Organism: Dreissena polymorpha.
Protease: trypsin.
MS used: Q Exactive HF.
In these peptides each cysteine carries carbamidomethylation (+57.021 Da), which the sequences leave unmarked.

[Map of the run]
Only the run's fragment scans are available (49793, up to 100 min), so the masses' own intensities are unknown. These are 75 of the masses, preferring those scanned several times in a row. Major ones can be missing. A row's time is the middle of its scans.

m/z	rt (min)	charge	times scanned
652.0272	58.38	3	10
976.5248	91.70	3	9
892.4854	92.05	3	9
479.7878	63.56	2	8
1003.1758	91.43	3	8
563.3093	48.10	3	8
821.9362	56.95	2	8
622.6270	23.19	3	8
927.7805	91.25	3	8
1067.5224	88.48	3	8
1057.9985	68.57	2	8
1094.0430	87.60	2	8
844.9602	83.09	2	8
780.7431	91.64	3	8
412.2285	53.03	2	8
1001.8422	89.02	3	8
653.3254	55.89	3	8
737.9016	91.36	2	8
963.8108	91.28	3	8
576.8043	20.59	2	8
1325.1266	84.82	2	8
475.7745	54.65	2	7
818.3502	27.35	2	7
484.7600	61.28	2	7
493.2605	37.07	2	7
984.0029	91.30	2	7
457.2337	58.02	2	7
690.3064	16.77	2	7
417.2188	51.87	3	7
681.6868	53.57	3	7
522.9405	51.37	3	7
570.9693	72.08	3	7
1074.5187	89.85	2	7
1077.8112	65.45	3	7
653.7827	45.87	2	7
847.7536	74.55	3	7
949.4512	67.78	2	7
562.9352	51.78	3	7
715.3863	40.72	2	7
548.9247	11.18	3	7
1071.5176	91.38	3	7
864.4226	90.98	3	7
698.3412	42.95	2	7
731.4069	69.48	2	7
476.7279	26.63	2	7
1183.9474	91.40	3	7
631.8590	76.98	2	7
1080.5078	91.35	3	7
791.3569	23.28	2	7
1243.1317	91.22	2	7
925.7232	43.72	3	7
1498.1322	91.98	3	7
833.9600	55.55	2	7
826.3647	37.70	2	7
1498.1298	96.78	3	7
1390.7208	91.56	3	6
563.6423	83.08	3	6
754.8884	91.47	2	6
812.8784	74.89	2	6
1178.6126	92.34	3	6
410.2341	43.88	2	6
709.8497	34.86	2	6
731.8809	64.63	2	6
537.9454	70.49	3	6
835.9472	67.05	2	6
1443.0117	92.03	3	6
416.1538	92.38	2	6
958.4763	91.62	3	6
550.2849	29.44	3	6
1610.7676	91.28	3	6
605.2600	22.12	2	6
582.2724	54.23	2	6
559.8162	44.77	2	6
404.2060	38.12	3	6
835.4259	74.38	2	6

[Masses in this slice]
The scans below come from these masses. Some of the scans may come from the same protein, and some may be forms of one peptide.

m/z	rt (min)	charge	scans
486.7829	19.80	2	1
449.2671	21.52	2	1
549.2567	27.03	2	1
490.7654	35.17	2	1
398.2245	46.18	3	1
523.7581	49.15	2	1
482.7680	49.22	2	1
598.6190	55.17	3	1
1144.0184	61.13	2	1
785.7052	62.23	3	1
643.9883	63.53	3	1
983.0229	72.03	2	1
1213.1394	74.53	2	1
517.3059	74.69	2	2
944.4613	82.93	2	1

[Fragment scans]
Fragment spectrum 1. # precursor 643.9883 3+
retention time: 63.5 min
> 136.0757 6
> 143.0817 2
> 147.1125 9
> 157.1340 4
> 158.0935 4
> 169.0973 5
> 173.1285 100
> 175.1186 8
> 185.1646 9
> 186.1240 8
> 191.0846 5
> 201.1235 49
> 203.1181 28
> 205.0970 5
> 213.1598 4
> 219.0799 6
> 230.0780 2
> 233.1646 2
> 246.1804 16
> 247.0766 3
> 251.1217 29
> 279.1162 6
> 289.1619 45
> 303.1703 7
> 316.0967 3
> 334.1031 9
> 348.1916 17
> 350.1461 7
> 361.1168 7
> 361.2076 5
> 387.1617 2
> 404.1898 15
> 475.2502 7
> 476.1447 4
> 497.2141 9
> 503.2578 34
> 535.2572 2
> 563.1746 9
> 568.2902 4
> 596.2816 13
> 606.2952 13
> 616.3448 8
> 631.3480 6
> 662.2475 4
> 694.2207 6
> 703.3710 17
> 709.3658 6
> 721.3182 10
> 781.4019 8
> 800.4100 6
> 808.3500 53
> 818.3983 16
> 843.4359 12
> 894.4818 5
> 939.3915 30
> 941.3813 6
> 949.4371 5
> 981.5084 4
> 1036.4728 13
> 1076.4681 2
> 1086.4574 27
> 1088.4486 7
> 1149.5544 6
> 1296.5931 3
Best hit: GKPDHFVISMDSIVDGGR (99%)
Peaks accounted for:
175.1186: y1
289.1619: y3
404.1898: y4
503.2578: y5
616.3448: y6
703.3710: y7
818.3983: y8
949.4371: y9
1036.4728: y10
1149.5544: y11
186.1240: b2
535.2572: b5
781.4019: b7
894.4818: b8
981.5084: b9
158.0935: y1-NH3
387.1617: y4-NH3
169.0973: b2-NH3
1296.5931: b12-H2O
230.0780: int(DGG)
350.1461: int(PDH)
497.2141: int(PDHF)
596.2816: int(PDHFV)
709.3658: int(PDHFVI)
Likely interfering peptide: SLFMSDMNDVK (2+, m/z 643.79): y1 147.1125, b2 201.1235, y2 246.1804, b3 348.1916, y3 361.2076, y4 475.2502, y5 606.2952, y6 721.3182, y7 808.3500, y8 939.3915, y9 1086.4574

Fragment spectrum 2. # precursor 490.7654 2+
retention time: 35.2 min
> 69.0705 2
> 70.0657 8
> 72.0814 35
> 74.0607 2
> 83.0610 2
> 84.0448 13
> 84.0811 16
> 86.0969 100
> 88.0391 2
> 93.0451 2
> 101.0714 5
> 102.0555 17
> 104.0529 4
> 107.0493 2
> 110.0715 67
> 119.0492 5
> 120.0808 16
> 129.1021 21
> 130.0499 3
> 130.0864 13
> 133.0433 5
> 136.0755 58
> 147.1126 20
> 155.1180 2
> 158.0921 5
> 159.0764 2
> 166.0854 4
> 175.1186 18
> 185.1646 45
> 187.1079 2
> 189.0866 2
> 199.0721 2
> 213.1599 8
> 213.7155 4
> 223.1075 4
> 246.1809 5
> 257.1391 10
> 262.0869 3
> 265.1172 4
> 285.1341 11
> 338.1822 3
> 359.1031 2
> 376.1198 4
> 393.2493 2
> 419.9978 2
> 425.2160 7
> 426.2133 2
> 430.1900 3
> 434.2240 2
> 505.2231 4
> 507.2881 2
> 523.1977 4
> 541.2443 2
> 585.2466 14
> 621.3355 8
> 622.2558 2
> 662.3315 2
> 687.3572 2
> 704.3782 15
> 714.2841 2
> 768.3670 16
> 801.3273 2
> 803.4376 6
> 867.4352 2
Best hit: IVM(ox)NNFVK (99%)
Peaks accounted for:
147.1126: y1
246.1809: y2
393.2493: y3
507.2881: y4
621.3355: y5
768.3670: y6
867.4352: y7
434.2240: y7++
213.1599: b2
129.1021: y1-H2O
130.0864: y1-NH3
803.4376: y7-CH4SO
185.1646: a2
262.0869: int(M(ox)N)
523.1977: int(M(ox)NNF)
72.0814: imm(V)
84.0811: imm(K-NH3)
86.0969: imm(L/I)
104.0529: imm(M)
120.0808: imm(F)

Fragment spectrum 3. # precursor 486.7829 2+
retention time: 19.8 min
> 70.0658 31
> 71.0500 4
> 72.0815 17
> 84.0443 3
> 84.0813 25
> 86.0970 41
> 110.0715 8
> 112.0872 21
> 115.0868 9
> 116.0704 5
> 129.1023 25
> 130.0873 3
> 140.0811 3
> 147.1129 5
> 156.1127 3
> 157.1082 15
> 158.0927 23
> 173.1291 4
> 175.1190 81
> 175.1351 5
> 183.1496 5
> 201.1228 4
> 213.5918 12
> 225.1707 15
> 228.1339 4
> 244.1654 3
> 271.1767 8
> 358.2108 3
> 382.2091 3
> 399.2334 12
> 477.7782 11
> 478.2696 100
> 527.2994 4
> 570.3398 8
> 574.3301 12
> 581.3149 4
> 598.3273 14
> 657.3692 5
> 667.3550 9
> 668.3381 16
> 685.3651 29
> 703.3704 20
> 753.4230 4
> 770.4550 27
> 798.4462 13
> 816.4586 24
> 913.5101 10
Best hit: RLEQASLR (99%)
Peaks accounted for:
175.1190: y1
574.3301: y5
703.3704: y6
816.4586: y7
399.2334: b3
527.2994: b4
598.3273: b5
685.3651: b6
798.4462: b7
157.1082: y1-H2O
158.0927: y1-NH3
271.1767: y2-NH3
358.2108: y3-NH3
382.2091: b3-NH3
581.3149: b5-NH3
667.3550: b6-H2O
668.3381: b6-NH3
657.3692: a6
770.4550: a7
477.7782: prec-H2O++
478.2696: prec-NH3++
173.1291: int(SL-CO)
201.1228: int(SL)
84.0443: imm(E-H2O)
86.0970: imm(L/I)
112.0872: imm(R-NH3)

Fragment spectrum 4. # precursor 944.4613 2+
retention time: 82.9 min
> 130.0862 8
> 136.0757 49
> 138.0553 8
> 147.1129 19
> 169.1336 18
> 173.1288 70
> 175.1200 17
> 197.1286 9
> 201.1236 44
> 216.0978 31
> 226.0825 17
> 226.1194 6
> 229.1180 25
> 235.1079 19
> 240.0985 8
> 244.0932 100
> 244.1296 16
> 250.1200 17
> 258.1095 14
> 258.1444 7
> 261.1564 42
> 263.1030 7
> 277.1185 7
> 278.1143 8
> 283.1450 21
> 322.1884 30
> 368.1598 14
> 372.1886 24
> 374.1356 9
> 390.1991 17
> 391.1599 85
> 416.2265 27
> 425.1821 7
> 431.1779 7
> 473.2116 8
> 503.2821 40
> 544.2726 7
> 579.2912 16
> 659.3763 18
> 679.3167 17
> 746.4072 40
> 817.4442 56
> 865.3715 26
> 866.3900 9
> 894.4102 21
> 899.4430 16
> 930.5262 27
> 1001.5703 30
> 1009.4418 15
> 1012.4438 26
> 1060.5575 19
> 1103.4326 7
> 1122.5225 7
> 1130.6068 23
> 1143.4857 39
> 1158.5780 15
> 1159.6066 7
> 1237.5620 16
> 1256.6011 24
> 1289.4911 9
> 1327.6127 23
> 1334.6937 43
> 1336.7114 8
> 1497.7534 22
Best hit: NEFYGFEAIASGVIENK (99%)
Peaks accounted for:
147.1129: y1
261.1564: y2
390.1991: y3
503.2821: y4
659.3763: y6
746.4072: y7
817.4442: y8
930.5262: y9
1001.5703: y10
1130.6068: y11
1334.6937: y13
1497.7534: y14
244.0932: b2
391.1599: b3
130.0862: y1-NH3
244.1296: y2-NH3
372.1886: y3-H2O
226.0825: b2-H2O
374.1356: b3-NH3
216.0978: a2
277.1185: int(EF)
368.1598: int(FYG)
136.0757: imm(Y)

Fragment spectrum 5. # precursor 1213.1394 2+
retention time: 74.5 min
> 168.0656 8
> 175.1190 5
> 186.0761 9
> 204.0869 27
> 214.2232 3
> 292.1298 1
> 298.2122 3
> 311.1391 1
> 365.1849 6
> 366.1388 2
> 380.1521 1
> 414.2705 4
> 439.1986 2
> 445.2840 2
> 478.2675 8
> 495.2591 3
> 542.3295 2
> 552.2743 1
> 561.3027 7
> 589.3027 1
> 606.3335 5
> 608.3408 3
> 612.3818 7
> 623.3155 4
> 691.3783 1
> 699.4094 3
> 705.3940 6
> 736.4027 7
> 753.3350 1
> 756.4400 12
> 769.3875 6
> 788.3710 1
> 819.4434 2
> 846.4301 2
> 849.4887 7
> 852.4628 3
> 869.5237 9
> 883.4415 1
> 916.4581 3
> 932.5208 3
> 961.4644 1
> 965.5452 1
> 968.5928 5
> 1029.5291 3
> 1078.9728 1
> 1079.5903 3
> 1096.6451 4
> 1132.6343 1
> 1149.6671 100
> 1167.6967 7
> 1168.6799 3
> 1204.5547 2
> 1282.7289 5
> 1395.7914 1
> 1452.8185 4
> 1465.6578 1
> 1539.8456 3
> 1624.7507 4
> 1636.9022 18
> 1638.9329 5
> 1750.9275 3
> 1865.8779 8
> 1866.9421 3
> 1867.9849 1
Best hit: ITGTSVDNPSGLDAQVLGSPQLVR isolated at M+1 (98%)
Peaks accounted for:
175.1190: y1
612.3818: y5
699.4094: y6
756.4400: y7
869.5237: y8
968.5928: y9
1096.6451: y10
1167.6967: y11
1282.7289: y12
1395.7914: y13
1452.8185: y14
1539.8456: y15
1636.9022: y16
1750.9275: y17
788.3710: b8
1149.6671: y11-H2O

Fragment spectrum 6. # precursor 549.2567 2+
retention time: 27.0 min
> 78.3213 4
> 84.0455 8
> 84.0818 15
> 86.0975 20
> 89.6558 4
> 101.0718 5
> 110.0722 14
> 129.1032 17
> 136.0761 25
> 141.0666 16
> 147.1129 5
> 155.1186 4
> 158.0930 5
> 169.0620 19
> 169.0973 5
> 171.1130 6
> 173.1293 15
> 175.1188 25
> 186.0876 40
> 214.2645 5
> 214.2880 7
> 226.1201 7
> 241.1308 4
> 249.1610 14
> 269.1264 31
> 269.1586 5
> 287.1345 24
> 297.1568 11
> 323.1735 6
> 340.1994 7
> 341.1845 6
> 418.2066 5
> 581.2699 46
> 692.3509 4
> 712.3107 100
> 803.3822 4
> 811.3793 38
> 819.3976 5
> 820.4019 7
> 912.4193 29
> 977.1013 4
Best hit: ANTVMYNER (99%)
Peaks accounted for:
175.1188: y1
418.2066: y3
581.2699: y4
712.3107: y5
811.3793: y6
912.4193: y7
186.0876: b2
287.1345: b3
169.0620: b2-NH3
269.1264: b3-H2O
158.0930: a2
84.0455: imm(E-H2O)
136.0761: imm(Y)

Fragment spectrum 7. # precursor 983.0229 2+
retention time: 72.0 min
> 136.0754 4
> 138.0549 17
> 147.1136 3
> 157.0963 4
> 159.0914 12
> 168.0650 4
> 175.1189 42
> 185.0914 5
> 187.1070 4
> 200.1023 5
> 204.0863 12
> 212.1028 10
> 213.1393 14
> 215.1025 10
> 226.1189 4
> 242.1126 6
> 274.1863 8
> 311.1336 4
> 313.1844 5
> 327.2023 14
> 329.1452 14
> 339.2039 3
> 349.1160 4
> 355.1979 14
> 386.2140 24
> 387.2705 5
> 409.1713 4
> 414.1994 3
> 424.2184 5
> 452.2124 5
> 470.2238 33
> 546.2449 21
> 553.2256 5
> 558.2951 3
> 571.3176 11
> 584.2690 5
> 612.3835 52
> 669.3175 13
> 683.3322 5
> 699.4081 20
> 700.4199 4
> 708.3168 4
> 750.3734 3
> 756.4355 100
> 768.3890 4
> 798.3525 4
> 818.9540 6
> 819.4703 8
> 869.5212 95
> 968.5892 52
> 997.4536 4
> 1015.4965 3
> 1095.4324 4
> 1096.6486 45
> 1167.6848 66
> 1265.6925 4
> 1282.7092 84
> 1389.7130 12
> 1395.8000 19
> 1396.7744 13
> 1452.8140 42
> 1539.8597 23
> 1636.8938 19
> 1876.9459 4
Best hit: VDNPSGLDAQVLGSPQLVR (99%)
Peaks accounted for:
175.1189: y1
274.1863: y2
387.2705: y3
612.3835: y5
699.4081: y6
756.4355: y7
869.5212: y8
968.5892: y9
1096.6486: y10
1167.6848: y11
1282.7092: y12
1395.8000: y13
1452.8140: y14
1539.8597: y15
1636.8938: y16
818.9540: y16++
215.1025: b2
329.1452: b3
683.3322: b7
798.3525: b8
997.4536: b10
1265.6925: y12-NH3
311.1336: b3-H2O
409.1713: b4-NH3
553.2256: b6-NH3
187.1070: a2
157.0963: int(PS-CO)
185.0914: int(PS)
200.1023: int(AQ)
212.1028: int(NP)
226.1189: int(PQ)
242.1126: int(PSG)
339.2039: int(PQL)
355.1979: int(PSGL)
414.1994: int(DAQV)
470.2238: int(PSGLD)

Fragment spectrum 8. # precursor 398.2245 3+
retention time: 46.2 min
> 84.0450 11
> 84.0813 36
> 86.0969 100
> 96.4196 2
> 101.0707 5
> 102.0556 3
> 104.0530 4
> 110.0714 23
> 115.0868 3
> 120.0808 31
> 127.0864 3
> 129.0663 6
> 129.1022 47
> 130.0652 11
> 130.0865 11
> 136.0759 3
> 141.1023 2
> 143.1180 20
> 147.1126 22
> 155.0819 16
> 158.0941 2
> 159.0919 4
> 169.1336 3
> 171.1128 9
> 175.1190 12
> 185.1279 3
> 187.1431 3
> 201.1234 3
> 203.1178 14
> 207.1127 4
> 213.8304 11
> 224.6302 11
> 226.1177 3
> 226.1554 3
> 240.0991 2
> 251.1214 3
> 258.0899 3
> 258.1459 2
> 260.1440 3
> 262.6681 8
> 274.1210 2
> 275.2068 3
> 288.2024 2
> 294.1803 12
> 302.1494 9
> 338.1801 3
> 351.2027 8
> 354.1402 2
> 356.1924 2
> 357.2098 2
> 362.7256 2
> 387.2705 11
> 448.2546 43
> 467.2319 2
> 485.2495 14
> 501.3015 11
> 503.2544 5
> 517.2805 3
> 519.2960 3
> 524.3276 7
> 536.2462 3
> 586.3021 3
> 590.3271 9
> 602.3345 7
Best hit: KSWTVAAPGFK isolated at M+1 (99%)
Peaks accounted for:
147.1126: y1
294.1803: y2
351.2027: y3
448.2546: y4
224.6302: y4++
519.2960: y5
590.3271: y6
503.2544: b4
602.3345: b5
129.1022: y1-H2O
130.0865: y1-NH3
485.2495: b4-H2O
226.1177: int(APG)
302.1494: int(PGF)
84.0813: imm(K-NH3)
120.0808: imm(F)
159.0919: imm(W)

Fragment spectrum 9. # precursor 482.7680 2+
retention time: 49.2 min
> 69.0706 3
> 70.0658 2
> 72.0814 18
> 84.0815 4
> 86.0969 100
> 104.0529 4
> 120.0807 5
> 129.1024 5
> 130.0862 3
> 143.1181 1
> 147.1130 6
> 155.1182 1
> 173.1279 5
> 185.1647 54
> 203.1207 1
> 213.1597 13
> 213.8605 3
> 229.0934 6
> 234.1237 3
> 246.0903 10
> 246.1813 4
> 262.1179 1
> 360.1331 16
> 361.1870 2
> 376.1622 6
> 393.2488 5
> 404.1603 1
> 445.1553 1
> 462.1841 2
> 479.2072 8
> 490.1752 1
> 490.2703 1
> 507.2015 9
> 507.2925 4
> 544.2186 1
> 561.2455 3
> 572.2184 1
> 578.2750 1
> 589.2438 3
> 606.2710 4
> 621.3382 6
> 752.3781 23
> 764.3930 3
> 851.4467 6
Relative to scan 2, this peptide measures about 15.99 Da lighter. The peaks in common include scan 2's b2, y1, y2, y3, y4 and y5. Shifted by that mass: scan 2's y6 to 752.3781, y7 to 851.4467.
Best hit: IVMNNFVK (99%)
Peaks accounted for:
147.1130: y1
246.1813: y2
393.2488: y3
507.2925: y4
621.3382: y5
752.3781: y6
851.4467: y7
213.1597: b2
129.1024: y1-H2O
130.0862: y1-NH3
490.2703: y4-NH3
185.1647: a2
229.0934: int(NN)
234.1237: int(NF-CO)
246.0903: int(MN)
262.1179: int(NF)
360.1331: int(MNN)
361.1870: int(NFV)
376.1622: int(NNF)
507.2015: int(MNNF)
72.0814: imm(V)
84.0815: imm(K-NH3)
86.0969: imm(L/I)
104.0529: imm(M)
120.0807: imm(F)

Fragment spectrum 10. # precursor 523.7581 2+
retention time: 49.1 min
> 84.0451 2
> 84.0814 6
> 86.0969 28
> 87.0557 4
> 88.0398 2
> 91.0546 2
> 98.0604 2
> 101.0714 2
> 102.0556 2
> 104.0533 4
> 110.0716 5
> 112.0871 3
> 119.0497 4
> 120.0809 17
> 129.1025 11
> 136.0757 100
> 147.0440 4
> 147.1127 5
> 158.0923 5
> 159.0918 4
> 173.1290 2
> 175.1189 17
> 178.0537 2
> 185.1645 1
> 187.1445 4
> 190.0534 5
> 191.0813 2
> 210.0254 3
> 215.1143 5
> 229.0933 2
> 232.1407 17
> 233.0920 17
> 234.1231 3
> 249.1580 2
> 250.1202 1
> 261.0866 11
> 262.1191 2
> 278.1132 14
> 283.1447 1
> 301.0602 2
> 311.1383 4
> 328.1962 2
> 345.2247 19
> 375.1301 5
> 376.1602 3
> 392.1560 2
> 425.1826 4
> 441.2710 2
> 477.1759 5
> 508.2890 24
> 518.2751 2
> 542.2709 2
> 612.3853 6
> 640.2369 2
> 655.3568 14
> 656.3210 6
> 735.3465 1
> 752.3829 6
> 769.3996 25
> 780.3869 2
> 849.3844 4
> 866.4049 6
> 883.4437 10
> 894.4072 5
Best hit: YNNFYIGR (99%)
Peaks accounted for:
175.1189: y1
232.1407: y2
345.2247: y3
508.2890: y4
655.3568: y5
769.3996: y6
883.4437: y7
278.1132: b2
392.1560: b3
158.0923: y1-NH3
215.1143: y2-NH3
328.1962: y3-NH3
261.0866: b2-NH3
375.1301: b3-NH3
250.1202: a2
229.0933: int(NN)
234.1231: int(NF-CO)
262.1191: int(NF)
283.1447: int(FY-CO)
311.1383: int(FY)
376.1602: int(NNF)
425.1826: int(NFY)
86.0969: imm(L/I)
87.0557: imm(N)
112.0871: imm(R-NH3)
120.0809: imm(F)
136.0757: imm(Y)

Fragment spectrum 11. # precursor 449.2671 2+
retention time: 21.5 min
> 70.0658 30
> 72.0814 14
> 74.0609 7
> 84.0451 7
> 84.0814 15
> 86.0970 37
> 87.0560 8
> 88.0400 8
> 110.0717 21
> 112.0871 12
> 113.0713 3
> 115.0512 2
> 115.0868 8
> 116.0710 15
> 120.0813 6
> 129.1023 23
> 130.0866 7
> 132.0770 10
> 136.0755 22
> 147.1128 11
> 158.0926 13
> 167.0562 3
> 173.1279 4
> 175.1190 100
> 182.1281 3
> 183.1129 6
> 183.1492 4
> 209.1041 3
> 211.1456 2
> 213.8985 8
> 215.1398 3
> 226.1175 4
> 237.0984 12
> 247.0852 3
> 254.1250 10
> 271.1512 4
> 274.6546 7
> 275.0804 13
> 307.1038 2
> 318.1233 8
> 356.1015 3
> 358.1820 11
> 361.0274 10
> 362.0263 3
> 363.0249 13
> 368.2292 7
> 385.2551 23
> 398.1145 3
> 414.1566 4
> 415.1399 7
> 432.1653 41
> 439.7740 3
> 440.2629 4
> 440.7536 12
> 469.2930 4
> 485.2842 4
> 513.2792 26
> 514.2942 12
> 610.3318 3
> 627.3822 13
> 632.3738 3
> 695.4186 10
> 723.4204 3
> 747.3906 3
Best hit: NRLEPIR (98%)
Peaks accounted for:
175.1190: y1
385.2551: y3
514.2942: y4
627.3822: y5
271.1512: b2
513.2792: b4
610.3318: b5
723.4204: b6
158.0926: y1-NH3
368.2292: y3-NH3
254.1250: b2-NH3
87.0560: a1
485.2842: a4
695.4186: a6
440.2629: prec-H2O++
440.7536: prec-NH3++
183.1492: int(PI-CO)
211.1456: int(PI)
70.0658: imm(P)
84.0451: imm(E-H2O)
86.0970: imm(L/I)
112.0871: imm(R-NH3)

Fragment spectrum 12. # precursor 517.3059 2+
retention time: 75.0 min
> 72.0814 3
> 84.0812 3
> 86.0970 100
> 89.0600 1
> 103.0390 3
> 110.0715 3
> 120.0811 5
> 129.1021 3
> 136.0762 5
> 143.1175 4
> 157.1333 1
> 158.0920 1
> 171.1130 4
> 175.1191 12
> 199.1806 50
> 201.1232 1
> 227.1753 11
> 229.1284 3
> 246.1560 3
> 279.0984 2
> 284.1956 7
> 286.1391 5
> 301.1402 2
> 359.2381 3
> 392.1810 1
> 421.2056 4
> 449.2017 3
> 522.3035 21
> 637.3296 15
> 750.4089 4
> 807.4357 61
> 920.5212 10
Best hit: LLGLDYIAR (99%)
Peaks accounted for:
175.1191: y1
246.1560: y2
359.2381: y3
522.3035: y4
637.3296: y5
750.4089: y6
807.4357: y7
920.5212: y8
227.1753: b2
284.1956: b3
158.0920: y1-NH3
229.1284: y2-NH3
199.1806: a2
143.1175: int(LG-CO)
171.1130: int(LG)
279.0984: int(DY)
286.1391: int(GLD)
392.1810: int(LDY)
449.2017: int(GLDY)
86.0970: imm(L/I)
136.0762: imm(Y)

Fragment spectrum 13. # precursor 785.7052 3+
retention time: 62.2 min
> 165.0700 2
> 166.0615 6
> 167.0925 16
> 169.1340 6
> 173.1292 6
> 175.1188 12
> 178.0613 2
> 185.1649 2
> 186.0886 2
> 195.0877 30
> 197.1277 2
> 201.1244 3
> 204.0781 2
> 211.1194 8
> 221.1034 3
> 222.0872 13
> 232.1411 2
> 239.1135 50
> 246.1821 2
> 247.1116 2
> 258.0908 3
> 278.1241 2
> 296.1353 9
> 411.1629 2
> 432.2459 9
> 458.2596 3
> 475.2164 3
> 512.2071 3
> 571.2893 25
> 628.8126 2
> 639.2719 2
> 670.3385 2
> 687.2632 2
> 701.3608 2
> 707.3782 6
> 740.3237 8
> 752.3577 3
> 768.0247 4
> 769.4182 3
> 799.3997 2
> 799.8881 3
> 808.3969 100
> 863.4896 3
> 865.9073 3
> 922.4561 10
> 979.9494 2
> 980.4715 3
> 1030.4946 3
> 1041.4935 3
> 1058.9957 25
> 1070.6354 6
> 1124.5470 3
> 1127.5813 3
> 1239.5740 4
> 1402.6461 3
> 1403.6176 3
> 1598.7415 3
Best hit: THGTDIDPVYDYDRNTLFGR (99%)
Peaks accounted for:
175.1188: y1
232.1411: y2
707.3782: y6
863.4896: y7
432.2459: y7++
571.2893: y9++
628.8126: y10++
808.3969: y13++
865.9073: y14++
922.4561: y15++
979.9494: y16++
1030.4946: y17++
1058.9957: y18++
239.1135: b2
296.1353: b3
512.2071: b5
740.3237: b7
1124.5470: y9-NH3
1239.5740: y10-NH3
1402.6461: y11-NH3
1598.7415: y13-NH3
799.3997: y13-H2O++
799.8881: y13-NH3++
221.1034: b2-H2O
278.1241: b3-H2O
211.1194: a2
167.0925: int(HG-CO)
169.1340: int(PV-CO)
195.0877: int(HG)
197.1277: int(PV)
411.1629: int(HGTD)
475.2164: int(DPVY)

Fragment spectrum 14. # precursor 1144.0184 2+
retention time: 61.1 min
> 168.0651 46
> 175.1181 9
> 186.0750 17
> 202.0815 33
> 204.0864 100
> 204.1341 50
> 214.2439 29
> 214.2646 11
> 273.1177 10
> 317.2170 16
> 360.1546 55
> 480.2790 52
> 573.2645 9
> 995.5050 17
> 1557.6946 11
Best hit: NSAPFDVNM(ox)NDASGTGNVYIGK (90%)
Peaks accounted for:
204.1341: y2
317.2170: y3
480.2790: y4
995.5050: y10
202.0815: b2
273.1177: b3
360.1546: int(PFD)
573.2645: int(PFDVN)

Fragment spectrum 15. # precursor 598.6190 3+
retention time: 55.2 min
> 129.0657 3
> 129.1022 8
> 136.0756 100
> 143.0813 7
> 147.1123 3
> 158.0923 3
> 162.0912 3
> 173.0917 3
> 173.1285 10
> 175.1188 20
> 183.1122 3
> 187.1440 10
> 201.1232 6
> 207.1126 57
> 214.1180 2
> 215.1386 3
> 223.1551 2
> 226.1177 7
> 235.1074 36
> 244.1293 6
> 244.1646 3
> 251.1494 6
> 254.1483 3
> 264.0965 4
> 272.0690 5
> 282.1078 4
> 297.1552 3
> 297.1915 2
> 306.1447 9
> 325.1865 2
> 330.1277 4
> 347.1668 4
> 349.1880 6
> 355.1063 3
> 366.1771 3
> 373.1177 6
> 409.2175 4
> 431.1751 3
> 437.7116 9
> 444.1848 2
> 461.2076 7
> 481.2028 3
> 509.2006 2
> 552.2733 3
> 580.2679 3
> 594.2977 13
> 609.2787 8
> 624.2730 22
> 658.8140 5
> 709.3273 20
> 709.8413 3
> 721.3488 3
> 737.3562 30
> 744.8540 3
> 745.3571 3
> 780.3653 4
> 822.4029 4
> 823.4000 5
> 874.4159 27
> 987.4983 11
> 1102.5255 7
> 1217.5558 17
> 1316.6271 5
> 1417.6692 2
Best hit: YAAATVDDLHLYNGDR (99%)
Peaks accounted for:
175.1188: y1
347.1668: y3
461.2076: y4
624.2730: y5
737.3562: y6
874.4159: y7
437.7116: y7++
987.4983: y8
1102.5255: y9
1217.5558: y10
609.2787: y10++
1316.6271: y11
658.8140: y11++
1417.6692: y12
744.8540: y13++
235.1074: b2
306.1447: b3
158.0923: y1-NH3
444.1848: y4-NH3
207.1126: a2
143.0813: int(AA)
173.0917: int(AT)
173.1285: int(TV-CO)
183.1122: int(TV-H2O)
201.1232: int(TV)
214.1180: int(AAA)
223.1551: int(LH-CO)
226.1177: int(AAT-H2O)
244.1293: int(AAT)
251.1494: int(LH)
330.1277: int(VDD)
366.1771: int(DLH)
431.1751: int(TVDD)
481.2028: int(DDLH)
136.0756: imm(Y)
745.3571: y13++ isotope

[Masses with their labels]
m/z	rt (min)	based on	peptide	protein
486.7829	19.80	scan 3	RLEQASLR	Uncharacterized protein (A0A9D4DQ24)
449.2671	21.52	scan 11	NRLEPIR	Uncharacterized protein (A0A9D4DQ24)
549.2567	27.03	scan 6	ANTVMYNER	Uncharacterized protein (A0A9D4DQ24)
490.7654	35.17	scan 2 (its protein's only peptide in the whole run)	IVM(ox)NNFVK	NTR domain-containing protein (A0A9D4DT03) (rests on one peptide)
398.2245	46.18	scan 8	KSWTVAAPGFK isolated at M+1	Uncharacterized protein (A0A9D4DQ24)
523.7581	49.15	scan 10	YNNFYIGR	Uncharacterized protein (A0A9D4DQ24)
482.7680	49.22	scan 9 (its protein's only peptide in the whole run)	IVMNNFVK	NTR domain-containing protein (A0A9D4DT03) (rests on one peptide)
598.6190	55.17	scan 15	YAAATVDDLHLYNGDR	Uncharacterized protein (A0A9D4DQ24)
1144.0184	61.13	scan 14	NSAPFDVNM(ox)NDASGTGNVYIGK	Uncharacterized protein (A0A9D4DQ24)
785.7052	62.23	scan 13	THGTDIDPVYDYDRNTLFGR	Uncharacterized protein (A0A9D4DQ24)
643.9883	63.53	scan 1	GKPDHFVISMDSIVDGGR	Uncharacterized protein (A0A9D4DQ24)
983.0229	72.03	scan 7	VDNPSGLDAQVLGSPQLVR	Uncharacterized protein (A0A9D4DQ24)
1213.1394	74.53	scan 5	ITGTSVDNPSGLDAQVLGSPQLVR isolated at M+1	Uncharacterized protein (A0A9D4DQ24)
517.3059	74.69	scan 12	LLGLDYIAR	Uncharacterized protein (A0A9D4DQ24)
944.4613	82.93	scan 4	NEFYGFEAIASGVIENK	Uncharacterized protein (A0A9D4DQ24)

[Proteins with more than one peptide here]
- Scans 1, 3, 4, 5, 6, 7, 8, 10, 11, 12, 13, 14 and 15: 13 peptides of Uncharacterized protein (DPMN_186670, A0A9D4DQ24). These scans cover residues 20-43, 408-440, 443-451, 456-479, 666-691, 1030-1051, 1196-1206 and 1237-1256 of its 1428 residues.